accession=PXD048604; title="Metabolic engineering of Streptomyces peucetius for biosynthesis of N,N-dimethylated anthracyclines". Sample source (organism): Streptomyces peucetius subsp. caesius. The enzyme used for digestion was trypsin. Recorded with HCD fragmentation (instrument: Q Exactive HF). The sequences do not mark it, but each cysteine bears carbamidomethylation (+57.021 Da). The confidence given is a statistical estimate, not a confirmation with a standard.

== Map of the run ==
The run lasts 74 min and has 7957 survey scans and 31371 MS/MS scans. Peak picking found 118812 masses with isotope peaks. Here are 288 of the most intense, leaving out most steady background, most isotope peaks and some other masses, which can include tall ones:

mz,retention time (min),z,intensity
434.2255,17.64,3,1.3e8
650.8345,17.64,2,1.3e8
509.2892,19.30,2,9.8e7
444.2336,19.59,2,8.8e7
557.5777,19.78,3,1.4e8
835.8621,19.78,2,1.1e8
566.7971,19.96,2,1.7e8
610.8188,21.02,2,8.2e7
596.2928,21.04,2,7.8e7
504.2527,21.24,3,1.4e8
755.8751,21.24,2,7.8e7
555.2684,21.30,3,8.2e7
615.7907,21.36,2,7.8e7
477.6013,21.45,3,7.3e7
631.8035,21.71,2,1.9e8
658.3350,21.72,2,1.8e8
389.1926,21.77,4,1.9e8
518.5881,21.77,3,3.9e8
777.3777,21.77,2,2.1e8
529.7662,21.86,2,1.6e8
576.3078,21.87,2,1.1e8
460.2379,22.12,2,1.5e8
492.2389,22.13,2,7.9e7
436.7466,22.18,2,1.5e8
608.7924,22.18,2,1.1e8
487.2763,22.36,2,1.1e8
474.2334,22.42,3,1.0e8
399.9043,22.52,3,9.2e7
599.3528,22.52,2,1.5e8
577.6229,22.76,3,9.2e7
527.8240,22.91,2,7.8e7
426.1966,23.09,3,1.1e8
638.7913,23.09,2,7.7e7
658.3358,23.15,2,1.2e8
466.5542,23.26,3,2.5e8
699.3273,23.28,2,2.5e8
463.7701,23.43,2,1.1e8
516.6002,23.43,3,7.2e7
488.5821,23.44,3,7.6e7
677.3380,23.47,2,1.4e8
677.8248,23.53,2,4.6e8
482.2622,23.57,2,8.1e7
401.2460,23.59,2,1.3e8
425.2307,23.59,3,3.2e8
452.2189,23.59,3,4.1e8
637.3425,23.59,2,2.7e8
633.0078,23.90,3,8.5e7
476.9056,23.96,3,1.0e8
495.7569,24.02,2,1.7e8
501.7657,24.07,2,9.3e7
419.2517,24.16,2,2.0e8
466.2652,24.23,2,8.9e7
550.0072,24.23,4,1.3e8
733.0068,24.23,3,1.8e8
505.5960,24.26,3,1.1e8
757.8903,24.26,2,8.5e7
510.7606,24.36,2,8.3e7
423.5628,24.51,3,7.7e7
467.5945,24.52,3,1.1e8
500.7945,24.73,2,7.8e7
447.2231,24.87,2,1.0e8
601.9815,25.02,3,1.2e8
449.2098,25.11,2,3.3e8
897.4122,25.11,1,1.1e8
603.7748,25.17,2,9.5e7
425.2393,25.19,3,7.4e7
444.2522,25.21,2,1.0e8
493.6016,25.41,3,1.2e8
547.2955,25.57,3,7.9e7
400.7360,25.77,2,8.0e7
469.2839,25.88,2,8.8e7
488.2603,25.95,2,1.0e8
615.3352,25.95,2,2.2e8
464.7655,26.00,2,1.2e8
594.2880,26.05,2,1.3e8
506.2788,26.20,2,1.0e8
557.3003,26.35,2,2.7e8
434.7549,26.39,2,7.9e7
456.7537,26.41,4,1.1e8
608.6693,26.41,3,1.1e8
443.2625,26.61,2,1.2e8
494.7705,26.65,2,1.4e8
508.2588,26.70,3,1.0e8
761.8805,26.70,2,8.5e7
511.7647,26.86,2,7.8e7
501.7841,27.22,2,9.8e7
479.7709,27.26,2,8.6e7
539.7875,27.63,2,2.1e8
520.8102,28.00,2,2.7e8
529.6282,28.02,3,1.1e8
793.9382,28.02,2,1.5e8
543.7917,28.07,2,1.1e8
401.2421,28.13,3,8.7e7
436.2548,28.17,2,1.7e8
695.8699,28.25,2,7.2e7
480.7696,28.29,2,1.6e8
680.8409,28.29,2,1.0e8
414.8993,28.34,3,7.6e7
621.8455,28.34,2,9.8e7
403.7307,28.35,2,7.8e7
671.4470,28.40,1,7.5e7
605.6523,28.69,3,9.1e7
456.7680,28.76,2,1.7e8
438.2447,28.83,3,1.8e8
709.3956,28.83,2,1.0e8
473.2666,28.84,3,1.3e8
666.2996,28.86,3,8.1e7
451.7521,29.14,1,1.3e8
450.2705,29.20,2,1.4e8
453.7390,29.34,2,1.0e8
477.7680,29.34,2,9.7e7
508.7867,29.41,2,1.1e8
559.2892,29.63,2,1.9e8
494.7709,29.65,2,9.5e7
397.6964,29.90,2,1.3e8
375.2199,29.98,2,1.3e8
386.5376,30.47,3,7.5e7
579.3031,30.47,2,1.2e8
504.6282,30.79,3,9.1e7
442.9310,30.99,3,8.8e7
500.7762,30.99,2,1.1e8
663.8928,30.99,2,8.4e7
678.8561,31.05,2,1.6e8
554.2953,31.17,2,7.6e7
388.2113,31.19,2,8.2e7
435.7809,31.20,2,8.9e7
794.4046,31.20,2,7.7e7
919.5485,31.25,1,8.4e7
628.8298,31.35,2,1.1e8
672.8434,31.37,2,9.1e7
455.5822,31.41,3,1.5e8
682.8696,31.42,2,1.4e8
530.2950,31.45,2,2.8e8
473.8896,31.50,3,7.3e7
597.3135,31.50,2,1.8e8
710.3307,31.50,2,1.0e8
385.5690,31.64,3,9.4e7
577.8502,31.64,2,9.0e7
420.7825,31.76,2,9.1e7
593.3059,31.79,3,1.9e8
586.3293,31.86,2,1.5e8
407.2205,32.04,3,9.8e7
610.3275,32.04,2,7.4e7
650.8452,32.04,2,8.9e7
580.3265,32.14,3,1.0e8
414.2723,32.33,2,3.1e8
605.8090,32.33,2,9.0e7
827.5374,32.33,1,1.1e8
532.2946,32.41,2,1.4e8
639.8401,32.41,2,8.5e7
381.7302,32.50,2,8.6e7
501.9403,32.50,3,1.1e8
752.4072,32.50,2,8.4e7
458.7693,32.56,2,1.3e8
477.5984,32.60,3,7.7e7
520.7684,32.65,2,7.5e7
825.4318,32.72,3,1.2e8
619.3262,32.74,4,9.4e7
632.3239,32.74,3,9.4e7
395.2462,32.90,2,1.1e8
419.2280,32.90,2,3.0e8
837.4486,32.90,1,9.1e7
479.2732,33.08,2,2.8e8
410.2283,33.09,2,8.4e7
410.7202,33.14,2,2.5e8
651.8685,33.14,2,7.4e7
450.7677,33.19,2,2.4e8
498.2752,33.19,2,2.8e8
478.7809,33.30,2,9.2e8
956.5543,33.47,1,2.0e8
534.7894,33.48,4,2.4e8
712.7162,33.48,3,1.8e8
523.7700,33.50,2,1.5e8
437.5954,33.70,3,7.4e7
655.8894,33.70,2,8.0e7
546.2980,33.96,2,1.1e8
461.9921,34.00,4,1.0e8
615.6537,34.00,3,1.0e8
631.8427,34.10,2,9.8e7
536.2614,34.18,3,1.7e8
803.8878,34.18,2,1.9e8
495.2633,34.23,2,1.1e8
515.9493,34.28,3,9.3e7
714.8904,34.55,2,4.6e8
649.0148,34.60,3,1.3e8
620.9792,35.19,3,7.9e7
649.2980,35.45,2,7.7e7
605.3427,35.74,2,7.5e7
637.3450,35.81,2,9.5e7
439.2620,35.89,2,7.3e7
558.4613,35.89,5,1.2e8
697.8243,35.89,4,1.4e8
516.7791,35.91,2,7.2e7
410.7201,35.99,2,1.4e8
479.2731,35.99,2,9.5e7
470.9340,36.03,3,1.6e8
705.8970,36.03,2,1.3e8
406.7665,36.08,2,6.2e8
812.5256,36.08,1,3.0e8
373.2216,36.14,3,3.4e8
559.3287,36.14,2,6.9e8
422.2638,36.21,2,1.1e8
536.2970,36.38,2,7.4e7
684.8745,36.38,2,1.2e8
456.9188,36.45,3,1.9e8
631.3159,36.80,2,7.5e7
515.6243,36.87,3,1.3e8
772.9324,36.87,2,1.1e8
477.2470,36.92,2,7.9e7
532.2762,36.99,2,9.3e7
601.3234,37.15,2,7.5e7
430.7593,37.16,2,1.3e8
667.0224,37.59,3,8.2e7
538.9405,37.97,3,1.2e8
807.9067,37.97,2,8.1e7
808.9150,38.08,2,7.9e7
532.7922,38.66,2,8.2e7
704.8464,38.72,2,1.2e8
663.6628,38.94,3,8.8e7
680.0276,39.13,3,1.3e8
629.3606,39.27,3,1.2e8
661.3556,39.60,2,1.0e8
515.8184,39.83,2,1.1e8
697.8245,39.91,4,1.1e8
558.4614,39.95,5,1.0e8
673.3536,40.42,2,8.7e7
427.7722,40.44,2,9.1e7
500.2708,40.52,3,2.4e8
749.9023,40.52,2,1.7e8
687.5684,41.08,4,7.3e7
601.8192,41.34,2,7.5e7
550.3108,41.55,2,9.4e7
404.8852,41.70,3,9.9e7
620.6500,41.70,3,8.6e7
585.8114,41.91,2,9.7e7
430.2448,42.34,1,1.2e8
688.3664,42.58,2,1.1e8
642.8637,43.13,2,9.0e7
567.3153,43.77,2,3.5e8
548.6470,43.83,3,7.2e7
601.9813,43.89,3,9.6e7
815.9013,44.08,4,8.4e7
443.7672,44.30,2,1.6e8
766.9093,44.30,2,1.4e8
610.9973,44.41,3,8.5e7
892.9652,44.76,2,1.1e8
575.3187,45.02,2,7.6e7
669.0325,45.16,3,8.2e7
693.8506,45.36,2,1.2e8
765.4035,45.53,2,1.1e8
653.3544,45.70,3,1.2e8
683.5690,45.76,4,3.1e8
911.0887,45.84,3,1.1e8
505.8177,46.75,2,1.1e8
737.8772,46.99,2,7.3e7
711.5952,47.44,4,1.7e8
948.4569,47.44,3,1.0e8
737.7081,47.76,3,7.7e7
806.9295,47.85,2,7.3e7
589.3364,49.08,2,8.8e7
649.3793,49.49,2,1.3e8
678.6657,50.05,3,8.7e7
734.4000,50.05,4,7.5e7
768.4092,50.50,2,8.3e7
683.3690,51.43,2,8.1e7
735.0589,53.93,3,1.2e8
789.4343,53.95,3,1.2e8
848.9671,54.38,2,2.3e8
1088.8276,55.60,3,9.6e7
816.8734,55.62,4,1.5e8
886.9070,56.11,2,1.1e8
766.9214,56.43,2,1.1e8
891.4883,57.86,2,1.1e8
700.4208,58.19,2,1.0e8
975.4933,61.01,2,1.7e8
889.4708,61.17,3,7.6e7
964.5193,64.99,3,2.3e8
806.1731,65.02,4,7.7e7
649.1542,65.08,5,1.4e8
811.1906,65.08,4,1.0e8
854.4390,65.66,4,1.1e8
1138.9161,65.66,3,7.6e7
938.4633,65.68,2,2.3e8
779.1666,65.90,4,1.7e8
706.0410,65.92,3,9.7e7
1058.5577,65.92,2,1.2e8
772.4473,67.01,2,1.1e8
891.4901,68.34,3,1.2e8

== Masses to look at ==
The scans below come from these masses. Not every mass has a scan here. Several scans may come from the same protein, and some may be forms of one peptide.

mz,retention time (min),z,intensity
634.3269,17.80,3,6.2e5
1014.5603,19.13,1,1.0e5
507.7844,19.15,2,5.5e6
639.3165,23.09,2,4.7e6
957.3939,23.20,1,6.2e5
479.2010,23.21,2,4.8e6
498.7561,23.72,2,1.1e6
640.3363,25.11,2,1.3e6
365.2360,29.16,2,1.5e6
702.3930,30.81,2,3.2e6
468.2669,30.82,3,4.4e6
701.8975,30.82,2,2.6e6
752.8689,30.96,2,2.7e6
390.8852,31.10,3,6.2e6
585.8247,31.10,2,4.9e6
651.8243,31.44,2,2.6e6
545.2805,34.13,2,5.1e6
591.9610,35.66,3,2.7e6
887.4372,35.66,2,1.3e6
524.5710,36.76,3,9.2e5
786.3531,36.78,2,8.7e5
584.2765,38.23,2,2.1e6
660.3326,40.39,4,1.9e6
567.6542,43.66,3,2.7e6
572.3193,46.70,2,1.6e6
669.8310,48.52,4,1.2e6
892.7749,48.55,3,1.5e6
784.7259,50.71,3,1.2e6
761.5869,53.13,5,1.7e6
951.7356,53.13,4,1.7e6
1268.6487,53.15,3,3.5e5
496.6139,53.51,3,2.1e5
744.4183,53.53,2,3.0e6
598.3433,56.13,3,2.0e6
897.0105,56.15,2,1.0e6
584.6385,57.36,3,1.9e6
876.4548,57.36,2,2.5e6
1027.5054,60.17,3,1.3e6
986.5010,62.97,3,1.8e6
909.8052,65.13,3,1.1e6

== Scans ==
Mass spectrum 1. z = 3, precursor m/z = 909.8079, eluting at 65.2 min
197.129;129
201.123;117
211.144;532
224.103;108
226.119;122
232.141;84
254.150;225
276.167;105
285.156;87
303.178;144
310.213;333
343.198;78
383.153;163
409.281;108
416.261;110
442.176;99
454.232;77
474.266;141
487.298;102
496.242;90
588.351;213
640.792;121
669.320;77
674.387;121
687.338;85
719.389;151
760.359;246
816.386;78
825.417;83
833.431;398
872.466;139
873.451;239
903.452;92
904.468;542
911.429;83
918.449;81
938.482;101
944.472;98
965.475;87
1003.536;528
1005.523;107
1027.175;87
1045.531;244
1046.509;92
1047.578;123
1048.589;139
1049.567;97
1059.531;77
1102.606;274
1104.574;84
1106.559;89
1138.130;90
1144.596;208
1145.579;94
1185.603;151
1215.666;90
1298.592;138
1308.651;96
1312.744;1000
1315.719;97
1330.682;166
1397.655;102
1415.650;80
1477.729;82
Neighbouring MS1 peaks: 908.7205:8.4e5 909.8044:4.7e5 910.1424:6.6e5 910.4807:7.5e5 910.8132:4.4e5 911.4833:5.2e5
ID: QGVDLSSPDGTGTTVPLVVANMTAIAGR
Conf.: 99%
Source protein: GMP reductase (guaB1, A0ABY6I5N4)
Peak annotations: int VP = 197.129, int LS = 201.123, int PL = 211.144, y2 = 232.141, b3 = 285.156, y3 = 303.178, int VPL = 310.213, b4-NH3 = 383.153, int VPLV = 409.281, y4 = 416.261, y5 = 487.298, b5-NH3 = 496.242, y6 = 588.351, b7-H2O = 669.320, b7 = 687.338, y7 = 719.389, y8 = 833.431, y9 = 904.468, y10 = 1003.536, y11 = 1102.606, b14-H2O = 1298.592, y13 = 1312.744, b15-H2O = 1397.655

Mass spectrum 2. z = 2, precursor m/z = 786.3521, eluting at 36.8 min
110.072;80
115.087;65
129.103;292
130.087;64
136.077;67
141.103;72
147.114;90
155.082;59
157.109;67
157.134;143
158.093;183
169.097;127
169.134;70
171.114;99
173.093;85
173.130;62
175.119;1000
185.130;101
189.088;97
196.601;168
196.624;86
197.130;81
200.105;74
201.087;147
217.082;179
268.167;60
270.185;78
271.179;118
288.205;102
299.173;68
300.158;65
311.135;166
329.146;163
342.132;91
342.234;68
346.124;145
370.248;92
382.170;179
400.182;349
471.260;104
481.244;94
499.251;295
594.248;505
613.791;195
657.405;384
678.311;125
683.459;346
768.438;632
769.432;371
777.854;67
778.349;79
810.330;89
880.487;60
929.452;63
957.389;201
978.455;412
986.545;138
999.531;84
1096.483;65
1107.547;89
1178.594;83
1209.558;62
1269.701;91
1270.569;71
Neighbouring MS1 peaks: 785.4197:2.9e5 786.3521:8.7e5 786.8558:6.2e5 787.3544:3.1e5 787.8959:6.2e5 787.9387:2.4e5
ID: SEELRFTDMCGAR
Conf.: 99%
Source protein: Phosphoribosylformylglycinamidine synthase subunit PurL (purL, A0ABY6I7X6)
Peak annotations: y1-H2O = 157.109, y1-NH3 = 158.093, y1 = 175.119, a2 = 189.088, b2 = 217.082, b3 = 346.124, y5 = 594.248, y10(2+) = 613.791, y11(2+) = 678.311, y7 = 810.330, y8 = 957.389, b8 = 978.455, y9-NH3 = 1096.483, y10-NH3 = 1209.558

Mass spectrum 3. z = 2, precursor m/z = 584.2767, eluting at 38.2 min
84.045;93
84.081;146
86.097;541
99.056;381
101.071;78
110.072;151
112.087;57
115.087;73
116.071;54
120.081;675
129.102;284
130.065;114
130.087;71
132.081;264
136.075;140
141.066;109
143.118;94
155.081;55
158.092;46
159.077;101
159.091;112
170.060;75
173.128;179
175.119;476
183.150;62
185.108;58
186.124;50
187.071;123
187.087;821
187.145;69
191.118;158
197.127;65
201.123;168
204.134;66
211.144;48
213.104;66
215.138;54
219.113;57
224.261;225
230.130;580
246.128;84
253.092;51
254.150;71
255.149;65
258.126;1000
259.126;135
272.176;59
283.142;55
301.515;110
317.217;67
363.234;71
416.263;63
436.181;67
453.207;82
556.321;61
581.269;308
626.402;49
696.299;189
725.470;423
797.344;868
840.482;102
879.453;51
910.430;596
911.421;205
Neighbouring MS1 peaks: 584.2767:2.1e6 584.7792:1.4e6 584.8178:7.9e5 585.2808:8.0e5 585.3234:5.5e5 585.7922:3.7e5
ID: AWITDQYDR
Conf.: 99%
Source protein: Phosphoribosylformylglycinamidine synthase subunit PurL (purL, A0ABY6I7X6)
Peak annotations: Q-NH3 immonium = 84.045, L/I immonium = 86.097, Q immonium = 101.071, R-NH3 immonium = 112.087, Y immonium = 136.075, y1-NH3 = 158.092, W immonium = 159.091, y1 = 175.119, int IT-CO = 187.145, int IT-H2O = 197.127, int IT = 215.138, a2 = 230.130, b2 = 258.126, y3-NH3 = 436.181, y3 = 453.207, y4 = 581.269, y5 = 696.299, y6 = 797.344, y7 = 910.430

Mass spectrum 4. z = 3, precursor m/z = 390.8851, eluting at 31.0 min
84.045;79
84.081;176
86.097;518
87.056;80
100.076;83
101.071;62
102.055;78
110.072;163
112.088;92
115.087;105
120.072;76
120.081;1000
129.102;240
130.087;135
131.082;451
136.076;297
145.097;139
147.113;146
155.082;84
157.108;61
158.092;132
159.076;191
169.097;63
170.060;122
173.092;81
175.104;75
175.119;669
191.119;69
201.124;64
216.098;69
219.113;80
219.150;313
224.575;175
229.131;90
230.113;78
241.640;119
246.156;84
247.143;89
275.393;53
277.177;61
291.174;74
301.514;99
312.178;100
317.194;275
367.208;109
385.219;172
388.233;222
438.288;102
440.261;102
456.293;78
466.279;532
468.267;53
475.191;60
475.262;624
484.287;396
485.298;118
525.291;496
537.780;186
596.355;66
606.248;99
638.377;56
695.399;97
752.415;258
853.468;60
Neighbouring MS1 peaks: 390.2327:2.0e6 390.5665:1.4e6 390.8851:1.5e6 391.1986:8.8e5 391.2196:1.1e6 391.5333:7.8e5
ID: VFATGGLGGVHR
Conf.: 99%
Source protein: Pseudouridine-5'-phosphate glycosidase (psuG, A0ABY6I6C5)
Peak annotations: L/I immonium = 86.097, H immonium = 110.072, R-NH3 immonium = 112.088, F immonium = 120.081, y1-H2O = 157.108, y1-NH3 = 158.092, y1 = 175.119, int TGG = 216.098, a2 = 219.150, b2-H2O = 229.131, int ATG = 230.113, b2 = 247.143, y2 = 312.178, y4 = 468.267, y5 = 525.291, y6 = 638.377, y7 = 695.399, y8 = 752.415, y9 = 853.468

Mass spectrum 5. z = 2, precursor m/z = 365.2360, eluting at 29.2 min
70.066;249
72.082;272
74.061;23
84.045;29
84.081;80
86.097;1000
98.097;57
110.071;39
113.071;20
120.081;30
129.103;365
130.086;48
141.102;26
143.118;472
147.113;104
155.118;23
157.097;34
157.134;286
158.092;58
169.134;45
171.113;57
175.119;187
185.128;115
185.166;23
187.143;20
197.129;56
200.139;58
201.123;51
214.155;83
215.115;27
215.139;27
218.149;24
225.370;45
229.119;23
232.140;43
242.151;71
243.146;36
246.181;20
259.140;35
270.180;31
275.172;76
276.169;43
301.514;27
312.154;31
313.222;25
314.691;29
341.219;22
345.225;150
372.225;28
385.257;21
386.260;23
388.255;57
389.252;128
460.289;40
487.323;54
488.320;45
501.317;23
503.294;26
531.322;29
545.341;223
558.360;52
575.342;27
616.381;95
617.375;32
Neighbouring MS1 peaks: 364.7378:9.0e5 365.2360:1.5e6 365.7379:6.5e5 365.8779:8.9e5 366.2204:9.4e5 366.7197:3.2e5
ID: LAGVLTR
Conf.: 99%
Source protein: GMP reductase (guaB1, A0ABY6I5N4)
Peak annotations: V immonium = 72.082, T immonium = 74.061, L/I immonium = 86.097, int GV-CO = 129.103, int GV = 157.097, a2 = 157.134, y1-NH3 = 158.092, y1 = 175.119, b2 = 185.128, int LT-CO = 187.143, int LT-H2O = 197.129, a3 = 214.155, int LT = 215.139, b3 = 242.151, y2-NH3 = 259.140, int GVL = 270.180, y2 = 276.169, a4 = 313.222, b4 = 341.219, y3-NH3 = 372.225, y3 = 389.252, y4 = 488.320, y5 = 545.341, y6 = 616.381

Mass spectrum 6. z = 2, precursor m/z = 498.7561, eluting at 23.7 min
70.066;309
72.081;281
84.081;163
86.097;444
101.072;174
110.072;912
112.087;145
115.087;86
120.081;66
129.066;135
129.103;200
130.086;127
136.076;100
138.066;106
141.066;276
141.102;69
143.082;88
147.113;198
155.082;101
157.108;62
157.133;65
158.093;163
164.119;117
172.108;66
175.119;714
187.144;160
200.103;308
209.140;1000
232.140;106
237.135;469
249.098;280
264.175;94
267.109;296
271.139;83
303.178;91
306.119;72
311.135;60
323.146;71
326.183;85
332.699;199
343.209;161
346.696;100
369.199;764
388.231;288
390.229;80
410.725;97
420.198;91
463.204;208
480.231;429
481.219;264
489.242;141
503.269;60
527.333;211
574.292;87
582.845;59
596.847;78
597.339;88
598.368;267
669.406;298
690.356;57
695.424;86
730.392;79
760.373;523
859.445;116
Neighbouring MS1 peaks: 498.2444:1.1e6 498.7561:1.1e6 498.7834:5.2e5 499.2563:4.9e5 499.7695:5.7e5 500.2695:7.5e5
ID: HVWADGGVR
Conf.: 85%
Source protein: GMP reductase (guaB1, A0ABY6I5N4)
Peak annotations: V immonium = 72.081, H immonium = 110.072, R-NH3 immonium = 112.087, y1-H2O = 157.108, y1-NH3 = 158.093, y1 = 175.119, a2 = 209.140, b2 = 237.135, y4 = 388.231, y6 = 574.292, y7 = 760.373, y8 = 859.445
Probably co-isolated: GAAQAAALPAR, 2+, precursor 498.78. Ions: b2 = 129.066, b3 = 200.103, y3 = 343.209, y5 = 527.333, y6 = 598.368, y7 = 669.406

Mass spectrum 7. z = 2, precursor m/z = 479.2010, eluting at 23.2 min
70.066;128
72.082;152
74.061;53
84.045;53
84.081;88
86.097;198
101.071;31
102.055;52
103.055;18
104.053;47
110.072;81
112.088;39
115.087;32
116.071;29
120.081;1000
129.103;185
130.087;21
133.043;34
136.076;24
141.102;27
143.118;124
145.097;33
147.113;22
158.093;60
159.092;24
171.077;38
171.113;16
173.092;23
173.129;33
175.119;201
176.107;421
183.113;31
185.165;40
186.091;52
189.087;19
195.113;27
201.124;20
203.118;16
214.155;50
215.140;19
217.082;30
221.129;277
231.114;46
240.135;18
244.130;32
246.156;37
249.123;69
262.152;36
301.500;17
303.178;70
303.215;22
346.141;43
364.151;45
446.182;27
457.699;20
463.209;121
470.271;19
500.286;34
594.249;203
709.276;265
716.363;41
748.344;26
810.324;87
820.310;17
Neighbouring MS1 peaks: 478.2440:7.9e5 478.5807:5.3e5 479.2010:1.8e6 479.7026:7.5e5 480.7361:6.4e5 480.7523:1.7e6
Relative to scan 2, this peptide measures about 614.30 Da lighter. Shared peaks include scan 2's y1, y5 and y7. Moved by the same mass: that scan's b8 to 364.151 (b3 here).
ID: FTDMCGAR
Conf.: 99%
Source protein: Phosphoribosylformylglycinamidine synthase subunit PurL (purL, A0ABY6I7X6)
Peak annotations: T immonium = 74.061, M immonium = 104.053, R-NH3 immonium = 112.088, F immonium = 120.081, C(cam) immonium = 133.043, y1-NH3 = 158.093, y1 = 175.119, int TD-CO = 189.087, int TD = 217.082, a2 = 221.129, b2-H2O = 231.114, y2 = 246.156, b2 = 249.123, y3 = 303.178, b3-H2O = 346.141, b3 = 364.151, y4-NH3 = 446.182, y4 = 463.209, y5 = 594.249, y6 = 709.276, y7 = 810.324

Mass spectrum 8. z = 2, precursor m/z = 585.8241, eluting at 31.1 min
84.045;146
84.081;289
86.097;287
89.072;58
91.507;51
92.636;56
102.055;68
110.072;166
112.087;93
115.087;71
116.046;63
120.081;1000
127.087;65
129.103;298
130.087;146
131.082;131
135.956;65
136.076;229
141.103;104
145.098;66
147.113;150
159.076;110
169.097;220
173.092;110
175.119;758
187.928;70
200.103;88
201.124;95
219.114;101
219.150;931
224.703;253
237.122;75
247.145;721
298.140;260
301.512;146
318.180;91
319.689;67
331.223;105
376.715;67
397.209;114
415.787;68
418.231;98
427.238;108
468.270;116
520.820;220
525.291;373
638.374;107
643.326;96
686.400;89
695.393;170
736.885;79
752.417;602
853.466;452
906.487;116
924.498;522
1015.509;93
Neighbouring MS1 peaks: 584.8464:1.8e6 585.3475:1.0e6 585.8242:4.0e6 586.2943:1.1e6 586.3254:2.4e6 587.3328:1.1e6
The same neutral mass as scan 4, at another charge and at about the same time. Shared peaks include scan 4's b2, y1, y4, y5, y6, y7, y8 and y9.
ID: VFATGGLGGVHR
Conf.: 99%
Source protein: Pseudouridine-5'-phosphate glycosidase (psuG, A0ABY6I6C5)
Peak annotations: L/I immonium = 86.097, H immonium = 110.072, R-NH3 immonium = 112.087, F immonium = 120.081, int TG-CO = 131.082, int AT-CO = 145.098, int TG = 159.076, int AT = 173.092, y1 = 175.119, int FA = 219.114, a2 = 219.150, b2 = 247.145, b3 = 318.180, y6(2+) = 319.689, y8(2+) = 376.715, y9-H2O(2+) = 418.231, y9(2+) = 427.238, y4 = 468.270, y5 = 525.291, y6 = 638.374, y7 = 695.393, y8 = 752.417, y9 = 853.466, y10-H2O = 906.487, y10 = 924.498

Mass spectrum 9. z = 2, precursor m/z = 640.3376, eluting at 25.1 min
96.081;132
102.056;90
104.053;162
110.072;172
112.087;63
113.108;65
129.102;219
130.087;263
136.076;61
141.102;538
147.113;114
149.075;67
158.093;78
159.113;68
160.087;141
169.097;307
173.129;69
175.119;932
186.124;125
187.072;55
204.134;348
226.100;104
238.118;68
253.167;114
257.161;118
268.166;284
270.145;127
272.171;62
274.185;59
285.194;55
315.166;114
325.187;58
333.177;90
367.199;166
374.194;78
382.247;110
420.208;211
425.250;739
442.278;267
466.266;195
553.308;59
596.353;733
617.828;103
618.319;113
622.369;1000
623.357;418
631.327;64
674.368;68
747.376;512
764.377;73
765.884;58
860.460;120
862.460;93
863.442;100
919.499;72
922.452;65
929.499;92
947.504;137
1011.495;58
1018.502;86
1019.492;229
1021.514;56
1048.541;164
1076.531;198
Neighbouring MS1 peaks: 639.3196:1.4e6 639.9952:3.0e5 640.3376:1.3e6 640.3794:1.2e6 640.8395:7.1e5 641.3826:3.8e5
ID: no peptide assigned

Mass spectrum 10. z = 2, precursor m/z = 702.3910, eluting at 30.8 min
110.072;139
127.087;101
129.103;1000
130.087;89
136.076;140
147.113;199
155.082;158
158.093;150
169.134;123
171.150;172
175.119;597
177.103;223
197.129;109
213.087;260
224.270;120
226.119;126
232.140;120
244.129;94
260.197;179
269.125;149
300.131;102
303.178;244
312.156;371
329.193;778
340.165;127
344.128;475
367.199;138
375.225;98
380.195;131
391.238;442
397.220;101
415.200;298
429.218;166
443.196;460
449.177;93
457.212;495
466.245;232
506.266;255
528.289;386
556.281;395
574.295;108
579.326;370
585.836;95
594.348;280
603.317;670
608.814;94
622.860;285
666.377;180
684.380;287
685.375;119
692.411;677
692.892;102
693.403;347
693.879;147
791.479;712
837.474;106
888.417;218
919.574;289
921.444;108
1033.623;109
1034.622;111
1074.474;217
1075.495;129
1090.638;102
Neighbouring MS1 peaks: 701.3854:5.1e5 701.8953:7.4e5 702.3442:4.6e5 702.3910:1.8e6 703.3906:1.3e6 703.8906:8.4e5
ID: ASGPGNKVILYGAR at M+1
Conf.: 90%
Source protein: Phosphoribosylformylglycinamidine synthase subunit PurL (purL, A0ABY6I7X6)
Peak annotations: Y immonium = 136.076, y1-NH3 = 158.093, y1 = 175.119, int PGN = 269.125, y3 = 303.178, int PGNK = 397.220, y4 = 466.245, y5 = 579.326, y11-NH3(2+) = 585.836, y11(2+) = 594.348, y12(2+) = 622.860, y13(2+) = 666.377, y6 = 692.411, precursor-H2O(2+) = 692.892, y7 = 791.479, y8 = 919.574, y9 = 1033.623, y9 isotope = 1034.622, y10 = 1090.638

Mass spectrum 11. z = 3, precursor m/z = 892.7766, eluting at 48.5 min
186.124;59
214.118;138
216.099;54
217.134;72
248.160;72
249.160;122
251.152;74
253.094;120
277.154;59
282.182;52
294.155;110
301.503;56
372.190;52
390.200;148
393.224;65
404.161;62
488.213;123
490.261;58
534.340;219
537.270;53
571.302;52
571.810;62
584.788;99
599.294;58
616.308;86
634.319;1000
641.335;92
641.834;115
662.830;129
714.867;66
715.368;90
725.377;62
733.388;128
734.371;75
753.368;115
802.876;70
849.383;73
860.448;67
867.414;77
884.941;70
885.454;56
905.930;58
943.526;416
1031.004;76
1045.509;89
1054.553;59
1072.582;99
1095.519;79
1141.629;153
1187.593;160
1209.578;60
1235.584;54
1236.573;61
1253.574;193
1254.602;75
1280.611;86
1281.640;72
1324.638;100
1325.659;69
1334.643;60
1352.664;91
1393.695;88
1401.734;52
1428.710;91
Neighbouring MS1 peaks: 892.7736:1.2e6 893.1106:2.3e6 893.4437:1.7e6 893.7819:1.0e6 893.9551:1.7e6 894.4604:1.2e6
ID: VNTGMIHINDGTVHDEPIVPFGGEK
Conf.: 99%
Peak annotations: a2 = 186.124, b2 = 214.118, int NT = 216.099, int IH = 251.152, int HD = 253.094, b4 = 372.190, y4 = 390.200, int NTGM = 404.161, int PFGGE = 488.213, y5 = 537.270, b6-NH3 = 599.294, b6 = 616.308, y6 = 634.319, y12(2+) = 662.830, y7-H2O = 715.368, a7 = 725.377, y7 = 733.388, b7 = 753.368, b15(2+) = 802.876, b16(2+) = 867.414, y17(2+) = 905.930, y9 = 943.526, y19(2+) = 1031.004, y10-H2O = 1054.553, y10 = 1072.582, b10 = 1095.519, y11 = 1187.593, b12-H2O = 1235.584, b12-NH3 = 1236.573, b12 = 1253.574, y24-NH3(2+) = 1280.611, y12 = 1324.638, b13-H2O = 1334.643, b13 = 1352.664
Probably co-isolated: GVHVLAEEATALYEGAR, 2+, precursor 893.46. Ions: b3 = 294.155, b4 = 393.224, y11 = 1209.578, y13 = 1393.695

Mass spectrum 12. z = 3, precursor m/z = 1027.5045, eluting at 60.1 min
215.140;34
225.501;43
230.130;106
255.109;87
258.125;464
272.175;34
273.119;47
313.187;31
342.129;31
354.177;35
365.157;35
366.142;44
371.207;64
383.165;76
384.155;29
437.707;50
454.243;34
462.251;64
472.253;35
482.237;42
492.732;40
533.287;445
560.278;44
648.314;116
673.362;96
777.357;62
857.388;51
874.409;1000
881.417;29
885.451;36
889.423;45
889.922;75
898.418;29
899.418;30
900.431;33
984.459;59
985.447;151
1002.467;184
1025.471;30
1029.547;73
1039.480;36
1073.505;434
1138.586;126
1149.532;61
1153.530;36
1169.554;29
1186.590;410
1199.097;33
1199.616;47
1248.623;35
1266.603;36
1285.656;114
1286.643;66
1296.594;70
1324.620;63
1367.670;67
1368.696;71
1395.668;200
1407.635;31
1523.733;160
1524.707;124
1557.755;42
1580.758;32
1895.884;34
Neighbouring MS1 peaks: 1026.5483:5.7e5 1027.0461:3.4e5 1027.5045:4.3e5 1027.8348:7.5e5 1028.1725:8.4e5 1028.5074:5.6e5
ID: AWITDQYDRFVQGNTVLAQPEDAGMVR
Conf.: 99%
Source protein: Phosphoribosylformylglycinamidine synthase subunit PurL (purL, A0ABY6I7X6)
Peak annotations: int IT = 215.140, a2 = 230.130, int GNT-H2O = 255.109, b2 = 258.125, int GNT = 273.119, int LAQ = 313.187, int PED = 342.129, b3 = 371.207, y8(2+) = 437.707, b4-H2O = 454.243, y4 = 462.251, b4 = 472.253, y9-H2O(2+) = 492.732, y5 = 533.287, y6 = 648.314, y7 = 777.357, y8-NH3 = 857.388, y8 = 874.409, b15-H2O(2+) = 889.423, b15-H2O(2+) isotope = 889.922, b15(2+) = 898.418, y9-H2O = 984.459, y9-NH3 = 985.447, y9 = 1002.467, y10 = 1073.505, b9 = 1149.532, y11-NH3 = 1169.554, y11 = 1186.590, y12 = 1285.656, b10 = 1296.594, a11 = 1367.670, y13-H2O = 1368.696, b11 = 1395.668, b12 = 1523.733, y15 = 1557.755, b13 = 1580.758

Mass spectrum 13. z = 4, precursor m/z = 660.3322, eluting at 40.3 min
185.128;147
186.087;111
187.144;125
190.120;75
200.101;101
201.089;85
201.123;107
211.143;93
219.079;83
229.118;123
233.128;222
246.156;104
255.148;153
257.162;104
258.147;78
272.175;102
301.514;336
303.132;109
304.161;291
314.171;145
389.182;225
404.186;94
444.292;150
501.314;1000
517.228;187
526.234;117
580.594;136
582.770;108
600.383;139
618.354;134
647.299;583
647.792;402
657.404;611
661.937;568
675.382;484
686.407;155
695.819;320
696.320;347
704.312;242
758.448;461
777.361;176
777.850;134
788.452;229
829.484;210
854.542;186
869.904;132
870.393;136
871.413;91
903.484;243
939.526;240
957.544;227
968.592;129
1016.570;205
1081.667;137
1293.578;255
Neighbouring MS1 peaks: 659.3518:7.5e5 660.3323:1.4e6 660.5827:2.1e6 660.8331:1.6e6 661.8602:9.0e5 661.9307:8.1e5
ID: VESHNHPSYIEPYQGAATGVGGIVR
Conf.: 99%
Source protein: Phosphoribosylformylglycinamidine synthase subunit PurL (purL, A0ABY6I7X6)
Peak annotations: int QG = 186.087, int GAA = 200.101, a2 = 201.123, b2 = 229.118, y2-NH3 = 257.162, int TGV = 258.147, int PYQ = 389.182, y4 = 444.292, y5 = 501.314, b9-H2O(2+) = 517.228, b9(2+) = 526.234, b10(2+) = 582.770, y6 = 600.383, b11(2+) = 647.299, y7 = 657.404, b12(2+) = 695.819, b12(2+) isotope = 696.320, b6 = 704.312, y8 = 758.448, b13(2+) = 777.361, y9 = 829.484, b15(2+) = 869.904, b8-H2O = 870.393, y11-H2O = 939.526, y11 = 957.544, b11 = 1293.578

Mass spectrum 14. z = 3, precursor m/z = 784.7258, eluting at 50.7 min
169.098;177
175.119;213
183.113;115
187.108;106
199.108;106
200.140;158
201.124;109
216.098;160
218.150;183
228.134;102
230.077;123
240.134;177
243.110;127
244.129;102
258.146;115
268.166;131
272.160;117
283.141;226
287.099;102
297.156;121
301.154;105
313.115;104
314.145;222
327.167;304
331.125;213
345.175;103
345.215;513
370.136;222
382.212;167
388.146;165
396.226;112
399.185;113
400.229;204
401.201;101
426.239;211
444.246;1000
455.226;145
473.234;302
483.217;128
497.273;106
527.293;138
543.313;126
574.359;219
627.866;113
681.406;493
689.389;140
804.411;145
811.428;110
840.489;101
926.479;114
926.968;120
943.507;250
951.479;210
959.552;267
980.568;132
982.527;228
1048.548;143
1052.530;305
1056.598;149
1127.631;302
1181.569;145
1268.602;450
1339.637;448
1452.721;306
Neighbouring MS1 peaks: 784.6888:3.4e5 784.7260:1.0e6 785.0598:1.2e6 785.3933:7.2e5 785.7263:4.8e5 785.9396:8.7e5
ID: TGGDGIGGVSVLASETFDDTKPTK
Conf.: 99%
Source protein: Phosphoribosylformylglycinamidine synthase subunit PurL (purL, A0ABY6I7X6)
Peak annotations: b3 = 216.098, int GIG = 228.134, int GGD = 230.077, int GVS = 244.129, int LAS = 272.160, int GGDG = 287.099, int GGVS = 301.154, b4-H2O = 313.115, int DTK-H2O = 327.167, b4 = 331.125, int DTK = 345.175, y3 = 345.215, b5-H2O = 370.136, b5 = 388.146, int LASE = 401.201, b6-H2O = 483.217, y5 = 574.359, y6 = 689.389, y7 = 804.411, y18(2+) = 926.479, y8 = 951.479, y9 = 1052.530, y10 = 1181.569, y11 = 1268.602, y12 = 1339.637, y13 = 1452.721

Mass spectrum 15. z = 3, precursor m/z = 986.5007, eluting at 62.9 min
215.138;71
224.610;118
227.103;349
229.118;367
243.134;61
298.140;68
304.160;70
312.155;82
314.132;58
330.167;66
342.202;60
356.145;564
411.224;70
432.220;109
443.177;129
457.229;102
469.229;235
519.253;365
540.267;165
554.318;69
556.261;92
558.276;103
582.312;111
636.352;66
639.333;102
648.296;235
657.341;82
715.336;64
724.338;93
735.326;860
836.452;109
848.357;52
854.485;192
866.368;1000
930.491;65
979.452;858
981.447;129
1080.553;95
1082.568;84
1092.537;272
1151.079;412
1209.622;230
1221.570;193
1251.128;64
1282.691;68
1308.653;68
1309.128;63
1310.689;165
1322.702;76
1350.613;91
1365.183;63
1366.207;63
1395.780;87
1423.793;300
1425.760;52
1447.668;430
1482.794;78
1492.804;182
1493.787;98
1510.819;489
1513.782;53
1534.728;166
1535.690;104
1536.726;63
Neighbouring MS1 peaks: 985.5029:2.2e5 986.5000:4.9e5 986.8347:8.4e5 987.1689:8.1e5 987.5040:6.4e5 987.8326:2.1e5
ID: VELDTVPLRDATLSPEEILMSESQER
Conf.: 99%
Source protein: Phosphoribosylformylglycinamidine synthase subunit PurL (purL, A0ABY6I7X6)
Peak annotations: int TL = 215.138, int PE = 227.103, b2 = 229.118, int EL = 243.134, y2 = 304.160, int LDT-H2O = 312.155, int SPE = 314.132, int LDT = 330.167, b3 = 342.202, int PEE = 356.145, y3 = 432.220, int SPEE = 443.177, b4 = 457.229, int PEEI = 469.229, y4 = 519.253, b5-H2O = 540.267, b5 = 558.276, int PEEIL = 582.312, b6-H2O = 639.333, y5 = 648.296, b6 = 657.341, y12-H2O(2+) = 715.336, y12(2+) = 724.338, y6 = 735.326, y7-H2O = 848.357, y7 = 866.368, y8 = 979.452, y9 = 1092.537, y20(2+) = 1151.079, y10 = 1221.570, y22(2+) = 1251.128, a12 = 1282.691, y23(2+) = 1308.653, b12 = 1310.689, y11 = 1350.613, y24(2+) = 1365.183, a13 = 1395.780, b13 = 1423.793, y12 = 1447.668, b14-H2O = 1492.804, b14-NH3 = 1493.787, b14 = 1510.819, y13 = 1534.728

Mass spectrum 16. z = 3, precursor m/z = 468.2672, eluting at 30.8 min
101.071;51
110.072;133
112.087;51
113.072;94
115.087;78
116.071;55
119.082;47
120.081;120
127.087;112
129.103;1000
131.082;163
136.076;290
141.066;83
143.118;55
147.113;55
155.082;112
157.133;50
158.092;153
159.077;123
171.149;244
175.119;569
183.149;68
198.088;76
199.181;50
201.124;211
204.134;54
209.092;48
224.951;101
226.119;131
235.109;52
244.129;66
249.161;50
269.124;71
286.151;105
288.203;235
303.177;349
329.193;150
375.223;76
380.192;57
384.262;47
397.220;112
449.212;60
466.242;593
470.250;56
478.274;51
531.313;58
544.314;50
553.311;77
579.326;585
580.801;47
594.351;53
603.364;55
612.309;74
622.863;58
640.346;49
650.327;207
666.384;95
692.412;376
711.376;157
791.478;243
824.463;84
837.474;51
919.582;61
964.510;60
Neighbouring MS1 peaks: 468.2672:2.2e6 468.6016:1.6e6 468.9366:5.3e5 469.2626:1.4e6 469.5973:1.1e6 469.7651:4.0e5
ID: ASGPGNKVILYGAR
Conf.: 99%
Source protein: Phosphoribosylformylglycinamidine synthase subunit PurL (purL, A0ABY6I7X6)
Peak annotations: R-NH3 immonium = 112.087, int GP-CO = 127.087, a2 = 131.082, Y immonium = 136.076, b2-H2O = 141.066, int GP = 155.082, y1-NH3 = 158.092, b2 = 159.077, y1 = 175.119, b3-H2O = 198.088, int PGN = 269.124, y3-NH3 = 286.151, y3 = 303.177, int PGNK = 397.220, y4-NH3 = 449.212, y4 = 466.242, y5 = 579.326, y11(2+) = 594.351, b7 = 612.309, y12(2+) = 622.863, y13(2+) = 666.384, y6 = 692.412, b8 = 711.376, y7 = 791.478, b9 = 824.463, y8 = 919.582

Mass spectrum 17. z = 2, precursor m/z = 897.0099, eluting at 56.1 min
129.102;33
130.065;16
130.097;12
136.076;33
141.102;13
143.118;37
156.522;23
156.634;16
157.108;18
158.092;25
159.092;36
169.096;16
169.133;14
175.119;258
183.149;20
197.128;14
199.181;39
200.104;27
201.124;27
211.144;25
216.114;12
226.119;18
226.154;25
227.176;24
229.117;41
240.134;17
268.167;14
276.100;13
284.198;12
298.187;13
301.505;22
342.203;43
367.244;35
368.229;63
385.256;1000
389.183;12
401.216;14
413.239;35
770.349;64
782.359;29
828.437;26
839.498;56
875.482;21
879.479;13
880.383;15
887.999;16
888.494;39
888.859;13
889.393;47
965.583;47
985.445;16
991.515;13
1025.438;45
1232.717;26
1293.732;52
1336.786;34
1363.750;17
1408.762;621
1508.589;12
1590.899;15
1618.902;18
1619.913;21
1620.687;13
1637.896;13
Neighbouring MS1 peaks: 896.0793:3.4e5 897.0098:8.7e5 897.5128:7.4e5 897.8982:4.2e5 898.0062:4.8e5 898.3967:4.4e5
ID: DILAMGARPVAVVDPLR
Conf.: 85%
Competing matches: DIIAMGARPVAVVDPLR 15%
The sequence fits with Ile and with Leu.
Source protein: Phosphoribosylformylglycinamidine synthase subunit PurL (purL, A0ABY6I7X6)
Peak annotations (top candidate): y1-H2O = 157.108, y1-NH3 = 158.092, int PV-CO = 169.133, y1 = 175.119, int PL-CO = 183.149, int PV = 197.128, int IL-CO = 199.181, a2 = 201.124, int PL = 211.144, int IL = 227.176, b2 = 229.117, int PVA = 268.167, b3 = 342.203, y3-H2O = 367.244, y3-NH3 = 368.229, y3 = 385.256, b4 = 413.239, b8 = 828.437, y16(2+) = 839.498, precursor-H2O(2+) = 887.999, precursor-NH3(2+) = 888.494, y9 = 965.583, y12-NH3 = 1232.717, b13 = 1293.732, y13-NH3 = 1363.750, b14 = 1408.762, a16 = 1590.899, b16 = 1618.902, b16 isotope = 1619.913

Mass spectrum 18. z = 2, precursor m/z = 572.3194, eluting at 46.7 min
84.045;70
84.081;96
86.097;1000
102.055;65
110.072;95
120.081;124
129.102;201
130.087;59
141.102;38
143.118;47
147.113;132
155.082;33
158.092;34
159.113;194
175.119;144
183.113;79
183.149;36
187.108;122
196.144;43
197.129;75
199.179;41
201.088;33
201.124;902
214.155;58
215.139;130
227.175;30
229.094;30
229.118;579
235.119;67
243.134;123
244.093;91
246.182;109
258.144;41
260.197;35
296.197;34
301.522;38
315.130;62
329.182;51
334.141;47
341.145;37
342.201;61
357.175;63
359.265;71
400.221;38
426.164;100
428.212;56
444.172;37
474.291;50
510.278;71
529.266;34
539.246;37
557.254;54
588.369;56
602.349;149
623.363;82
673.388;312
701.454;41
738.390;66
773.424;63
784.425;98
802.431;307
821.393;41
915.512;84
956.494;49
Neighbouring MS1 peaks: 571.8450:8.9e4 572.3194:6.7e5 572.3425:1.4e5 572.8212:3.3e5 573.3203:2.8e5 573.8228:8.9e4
ID: DLIEAGADIVK
Conf.: 99%
Source protein: GMP reductase (guaB1, A0ABY6I5N4)
Peak annotations: E-H2O immonium = 84.045, K-NH3 immonium = 84.081, L/I immonium = 86.097, E immonium = 102.055, y1-H2O = 129.102, y1-NH3 = 130.087, y1 = 147.113, int LI-CO = 199.179, int EA = 201.088, a2 = 201.124, int IE-CO = 215.139, int LI = 227.175, b2 = 229.118, int IE = 243.134, int GAD = 244.093, y2 = 246.182, int AGAD = 315.130, b3 = 342.201, int GADI = 357.175, y3 = 359.265, y4 = 474.291, y6 = 602.349, y7 = 673.388, y8-H2O = 784.425, y8 = 802.431, y9 = 915.512

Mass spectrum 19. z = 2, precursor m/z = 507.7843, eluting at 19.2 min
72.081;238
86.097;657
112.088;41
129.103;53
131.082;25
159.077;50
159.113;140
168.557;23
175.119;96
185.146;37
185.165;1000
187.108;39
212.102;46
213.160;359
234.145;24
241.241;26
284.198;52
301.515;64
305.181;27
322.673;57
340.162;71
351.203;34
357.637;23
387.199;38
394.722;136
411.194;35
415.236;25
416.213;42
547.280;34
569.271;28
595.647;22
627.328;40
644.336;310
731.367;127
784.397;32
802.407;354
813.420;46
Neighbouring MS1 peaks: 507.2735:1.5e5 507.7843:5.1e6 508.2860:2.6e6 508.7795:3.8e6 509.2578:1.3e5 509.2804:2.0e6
ID: LVASPNQASK
Conf.: 99%
Source protein: Phosphoribosylformylglycinamidine synthase subunit PurL (purL, A0ABY6I7X6)
Peak annotations: V immonium = 72.081, L/I immonium = 86.097, y1-H2O = 129.103, int AS-CO = 131.082, int AS = 159.077, a2 = 185.165, int PN = 212.102, b2 = 213.160, y2 = 234.145, b3 = 284.198, y3 = 305.181, y6(2+) = 322.673, int PNQ = 340.162, y4-H2O = 415.236, y4-NH3 = 416.213, y5 = 547.280, y6 = 644.336, y7 = 731.367, y8-H2O = 784.397, y8 = 802.407

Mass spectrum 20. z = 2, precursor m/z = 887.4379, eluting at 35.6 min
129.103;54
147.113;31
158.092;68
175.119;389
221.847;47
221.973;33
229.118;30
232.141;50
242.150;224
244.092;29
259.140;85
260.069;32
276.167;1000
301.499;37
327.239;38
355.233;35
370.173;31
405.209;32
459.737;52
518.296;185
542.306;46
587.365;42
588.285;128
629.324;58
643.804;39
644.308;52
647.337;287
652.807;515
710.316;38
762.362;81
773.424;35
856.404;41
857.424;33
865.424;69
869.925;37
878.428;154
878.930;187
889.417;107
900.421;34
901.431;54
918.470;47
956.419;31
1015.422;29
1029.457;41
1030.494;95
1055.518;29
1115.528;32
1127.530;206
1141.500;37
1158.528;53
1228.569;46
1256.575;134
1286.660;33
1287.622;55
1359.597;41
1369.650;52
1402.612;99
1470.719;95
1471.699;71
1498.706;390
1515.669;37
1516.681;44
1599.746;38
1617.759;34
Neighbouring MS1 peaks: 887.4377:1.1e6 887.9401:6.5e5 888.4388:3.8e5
ID: AGILDEQERDELETR
Conf.: 99%
Source protein: Helix-turn-helix domain-containing protein (OGH68_16725, A0ABY6IB67)
Peak annotations: y1-NH3 = 158.092, y1 = 175.119, int LD = 229.118, b3 = 242.150, y2-NH3 = 259.140, y2 = 276.167, a4 = 327.239, b4 = 355.233, y3 = 405.209, y7(2+) = 459.737, y4 = 518.296, y9(2+) = 588.285, y5-H2O = 629.324, y10-H2O(2+) = 643.804, y10-H2O(2+) isotope = 644.308, y5 = 647.337, y10(2+) = 652.807, y11(2+) = 710.316, y6 = 762.362, b8 = 856.404, precursor-H2O(2+) = 878.428, precursor-NH3(2+) = 878.930, y7-NH3 = 901.431, y7 = 918.470, b10 = 1127.530, y9-NH3 = 1158.528, b11 = 1256.575, b12 = 1369.650, y11-NH3 = 1402.612, b13 = 1498.706, b14 = 1599.746

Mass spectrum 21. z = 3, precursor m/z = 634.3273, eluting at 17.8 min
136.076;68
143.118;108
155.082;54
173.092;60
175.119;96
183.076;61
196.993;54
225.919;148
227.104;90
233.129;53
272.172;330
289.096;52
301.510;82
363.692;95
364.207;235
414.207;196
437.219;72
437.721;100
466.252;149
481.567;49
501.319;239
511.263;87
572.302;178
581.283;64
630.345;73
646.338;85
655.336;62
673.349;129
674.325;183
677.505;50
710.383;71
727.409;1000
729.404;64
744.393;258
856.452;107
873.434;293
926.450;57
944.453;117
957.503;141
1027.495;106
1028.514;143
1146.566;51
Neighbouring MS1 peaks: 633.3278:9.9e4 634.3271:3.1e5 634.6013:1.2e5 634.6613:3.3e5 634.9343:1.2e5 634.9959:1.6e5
ID: AAKATD[+14.0157]TAEATEPETKPR
Conf.: 50%
Competing matches: AAK[+14.0157]ATDTAEATEPETKPR 35%
The doubt is over which residue is modified.
Peak annotations (top candidate): int AT-H2O = 155.082, int AT = 173.092, y1 = 175.119, int EP = 227.104, y2 = 272.172, b8-H2O(2+) = 363.692, y6(2+) = 364.207, b9(2+) = 437.219, y4 = 501.319, b6 = 572.302, b7-H2O = 655.336, b7 = 673.349, y6-NH3 = 710.383, y6 = 727.409, b8 = 744.393, y7 = 856.452, b9 = 873.434, b10-H2O = 926.450, b10 = 944.453, y8 = 957.503, b11-H2O = 1027.495

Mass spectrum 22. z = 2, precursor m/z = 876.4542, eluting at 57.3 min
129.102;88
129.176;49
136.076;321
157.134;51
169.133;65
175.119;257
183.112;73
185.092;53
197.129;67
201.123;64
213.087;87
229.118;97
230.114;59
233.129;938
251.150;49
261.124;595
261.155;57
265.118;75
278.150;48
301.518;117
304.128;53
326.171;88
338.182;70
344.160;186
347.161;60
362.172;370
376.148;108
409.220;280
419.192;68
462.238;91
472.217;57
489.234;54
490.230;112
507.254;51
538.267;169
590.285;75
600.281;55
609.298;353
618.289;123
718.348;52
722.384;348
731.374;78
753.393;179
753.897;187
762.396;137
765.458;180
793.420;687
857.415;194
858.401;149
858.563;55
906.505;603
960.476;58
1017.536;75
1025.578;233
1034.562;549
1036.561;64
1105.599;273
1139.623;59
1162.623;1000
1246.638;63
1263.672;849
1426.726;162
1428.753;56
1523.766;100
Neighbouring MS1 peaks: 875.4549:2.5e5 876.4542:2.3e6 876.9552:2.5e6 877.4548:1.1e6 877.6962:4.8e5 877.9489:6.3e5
ID: LDPYTGAQLALAEAYR
Conf.: 99%
Source protein: Phosphoribosylformylglycinamidine synthase subunit PurL (purL, A0ABY6I7X6)
Peak annotations: Y immonium = 136.076, y1 = 175.119, int DP-CO = 185.092, a2 = 201.123, int DP = 213.087, b2 = 229.118, int TGA = 230.114, int PY-CO = 233.129, int PY = 261.124, int YT = 265.118, b3 = 326.171, y2 = 338.182, int PYT-H2O = 344.160, int PYT = 362.172, int DPY = 376.148, y3 = 409.220, int PYTG = 419.192, b4 = 489.234, int PYTGA = 490.230, y4 = 538.267, b5 = 590.285, y5 = 609.298, int PYTGAQ = 618.289, y6 = 722.384, y14-H2O(2+) = 753.393, y14-H2O(2+) isotope = 753.897, y14(2+) = 762.396, y7 = 793.420, y8 = 906.505, y9-NH3 = 1017.536, y9 = 1034.562, y10 = 1105.599, y11 = 1162.623, y12-NH3 = 1246.638, y12 = 1263.672, y13 = 1426.726

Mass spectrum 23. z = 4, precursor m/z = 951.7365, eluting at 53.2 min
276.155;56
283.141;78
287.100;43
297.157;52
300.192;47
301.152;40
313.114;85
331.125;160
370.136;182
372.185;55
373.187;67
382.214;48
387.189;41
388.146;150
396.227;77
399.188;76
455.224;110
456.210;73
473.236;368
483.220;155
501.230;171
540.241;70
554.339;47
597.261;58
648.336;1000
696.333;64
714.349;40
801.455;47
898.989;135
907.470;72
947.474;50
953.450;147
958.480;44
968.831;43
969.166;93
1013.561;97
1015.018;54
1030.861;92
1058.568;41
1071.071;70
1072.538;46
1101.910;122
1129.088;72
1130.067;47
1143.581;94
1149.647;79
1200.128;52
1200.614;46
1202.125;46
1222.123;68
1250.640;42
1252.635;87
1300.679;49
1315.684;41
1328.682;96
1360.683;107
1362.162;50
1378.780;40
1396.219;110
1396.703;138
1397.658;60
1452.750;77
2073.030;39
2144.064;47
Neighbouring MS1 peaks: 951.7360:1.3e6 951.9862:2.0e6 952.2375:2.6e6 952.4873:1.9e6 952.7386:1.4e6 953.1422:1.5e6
ID: TGGDGIGGVSVLASETFDDTKPTKRPAVQVGDPFQEK
Conf.: 90%
Source protein: Phosphoribosylformylglycinamidine synthase subunit PurL (purL, A0ABY6I7X6)
Peak annotations: y2 = 276.155, int GGDG = 287.100, int SVL = 300.192, int GGVS = 301.152, b4-H2O = 313.114, b4 = 331.125, b5-H2O = 370.136, y6-H2O(2+) = 373.187, y3-NH3 = 387.189, b5 = 388.146, int PAVQ = 396.227, a6 = 473.236, b6-H2O = 483.220, b6 = 501.230, b7-H2O = 540.241, b8-H2O = 597.261, y5 = 648.336, b9-H2O = 696.333, b9 = 714.349, y16(2+) = 898.989, y24(3+) = 907.470, precursor-NH3(4+) = 947.474, y26(3+) = 968.831, y26(3+) isotope = 969.166, y18(2+) = 1013.561, y28(3+) = 1030.861, y19(2+) = 1071.071, y31(3+) = 1101.910, y11-NH3 = 1200.614, y21(2+) = 1202.125, y22(2+) = 1252.635, y24(2+) = 1360.683, y25(2+) = 1396.219, y26(2+) = 1452.750

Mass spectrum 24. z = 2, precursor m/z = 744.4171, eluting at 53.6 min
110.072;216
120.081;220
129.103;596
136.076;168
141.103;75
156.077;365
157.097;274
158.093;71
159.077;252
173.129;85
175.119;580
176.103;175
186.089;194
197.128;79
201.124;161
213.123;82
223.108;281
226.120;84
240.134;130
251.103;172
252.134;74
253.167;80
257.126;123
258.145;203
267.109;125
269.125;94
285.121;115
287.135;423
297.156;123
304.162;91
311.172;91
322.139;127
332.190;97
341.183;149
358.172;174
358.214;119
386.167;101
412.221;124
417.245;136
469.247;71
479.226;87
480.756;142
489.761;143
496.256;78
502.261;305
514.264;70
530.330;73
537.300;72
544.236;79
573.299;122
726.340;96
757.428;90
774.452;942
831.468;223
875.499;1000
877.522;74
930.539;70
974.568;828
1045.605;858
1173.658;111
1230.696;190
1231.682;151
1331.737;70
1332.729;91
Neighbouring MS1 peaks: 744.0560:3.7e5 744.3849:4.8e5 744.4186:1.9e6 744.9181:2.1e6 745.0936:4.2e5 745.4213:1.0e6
ID: GVTGQAVTPFLLER
Conf.: 99%
Source protein: Pseudouridine-5'-phosphate glycosidase (psuG, A0ABY6I6C5)
Peak annotations: F immonium = 120.081, a2 = 129.103, b2 = 157.097, y1-NH3 = 158.093, int TG = 159.077, int VT-CO = 173.129, y1 = 175.119, int GQ = 186.089, int VT = 201.124, b3-H2O = 240.134, int GQA = 257.126, b3 = 258.145, y2-NH3 = 287.135, b4-H2O = 297.156, y2 = 304.162, int TGQA = 358.172, int PFL = 358.214, y3 = 417.245, b6-H2O = 496.256, b6 = 514.264, y4 = 530.330, y6-NH3 = 757.428, y6 = 774.452, y7 = 875.499, y8 = 974.568, y9 = 1045.605, y10 = 1173.658, y11 = 1230.696, y12 = 1331.737, y12 isotope = 1332.729

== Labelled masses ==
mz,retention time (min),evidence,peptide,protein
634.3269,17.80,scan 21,AAKATD[+14.0157]TAEATEPETKPR (site uncertain),-
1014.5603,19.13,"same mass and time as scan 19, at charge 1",LVASPNQASK,purL
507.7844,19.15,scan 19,LVASPNQASK,purL
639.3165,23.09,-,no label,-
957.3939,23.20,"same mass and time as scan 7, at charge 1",FTDMCGAR,purL
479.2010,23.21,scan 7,FTDMCGAR,purL
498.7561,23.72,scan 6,HVWADGGVR,guaB1
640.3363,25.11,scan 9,no label,-
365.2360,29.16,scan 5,LAGVLTR,guaB1
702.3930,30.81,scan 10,ASGPGNKVILYGAR at M+1,purL
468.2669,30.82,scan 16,ASGPGNKVILYGAR,purL
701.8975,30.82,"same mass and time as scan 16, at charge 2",ASGPGNKVILYGAR,purL
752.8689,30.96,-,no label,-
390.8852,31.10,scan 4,VFATGGLGGVHR,psuG
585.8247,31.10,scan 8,VFATGGLGGVHR,psuG
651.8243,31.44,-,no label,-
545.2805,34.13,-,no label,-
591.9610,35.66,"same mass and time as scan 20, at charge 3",AGILDEQERDELETR,Helix-turn-helix domain-containing protein (A0ABY6IB67)
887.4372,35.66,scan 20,AGILDEQERDELETR,Helix-turn-helix domain-containing protein (A0ABY6IB67)
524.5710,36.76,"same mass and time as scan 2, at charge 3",SEELRFTDMCGAR,purL
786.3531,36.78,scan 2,SEELRFTDMCGAR,purL
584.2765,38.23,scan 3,AWITDQYDR,purL
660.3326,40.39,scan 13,VESHNHPSYIEPYQGAATGVGGIVR,purL
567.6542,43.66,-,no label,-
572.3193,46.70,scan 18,DLIEAGADIVK,guaB1
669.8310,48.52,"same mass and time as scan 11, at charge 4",VNTGMIHINDGTVHDEPIVPFGGEK,-
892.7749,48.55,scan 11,VNTGMIHINDGTVHDEPIVPFGGEK,-
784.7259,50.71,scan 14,TGGDGIGGVSVLASETFDDTKPTK,purL
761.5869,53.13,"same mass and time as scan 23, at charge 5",TGGDGIGGVSVLASETFDDTKPTKRPAVQVGDPFQEK,purL
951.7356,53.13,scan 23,TGGDGIGGVSVLASETFDDTKPTKRPAVQVGDPFQEK,purL
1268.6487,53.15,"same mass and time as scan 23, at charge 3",TGGDGIGGVSVLASETFDDTKPTKRPAVQVGDPFQEK,purL
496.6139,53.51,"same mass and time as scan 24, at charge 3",GVTGQAVTPFLLER,psuG
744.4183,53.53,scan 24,GVTGQAVTPFLLER,psuG
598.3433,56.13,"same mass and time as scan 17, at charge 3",DILAMGARPVAVVDPLR,purL
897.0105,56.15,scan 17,DILAMGARPVAVVDPLR,purL
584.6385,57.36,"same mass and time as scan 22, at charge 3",LDPYTGAQLALAEAYR,purL
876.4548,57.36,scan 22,LDPYTGAQLALAEAYR,purL
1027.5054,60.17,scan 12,AWITDQYDRFVQGNTVLAQPEDAGMVR,purL
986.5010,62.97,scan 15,VELDTVPLRDATLSPEEILMSESQER,purL
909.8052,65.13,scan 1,QGVDLSSPDGTGTTVPLVVANMTAIAGR,guaB1

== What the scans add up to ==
- Scans 1, 5, 6 and 18: 4 peptides of GMP reductase (guaB1, A0ABY6I5N4). These scans cover residues 31-58, 191-197, 284-294 and 332-340 of its 480 residues.
- Scans 2, 3, 7, 10, 12, 13, 14, 15, 16, 17, 19, 22 and 23: 12 peptides of Phosphoribosylformylglycinamidine synthase subunit PurL (purL, A0ABY6I7X6). These scans cover residues 101-142, 208-258, 301-326, 423-459, 481-496 and 696-708 of its 749 residues.
- Scans 4, 8 and 24: 2 peptides of Pseudouridine-5'-phosphate glycosidase (psuG, A0ABY6I6C5). These scans cover residues 121-132 and 258-271 of its 303 residues.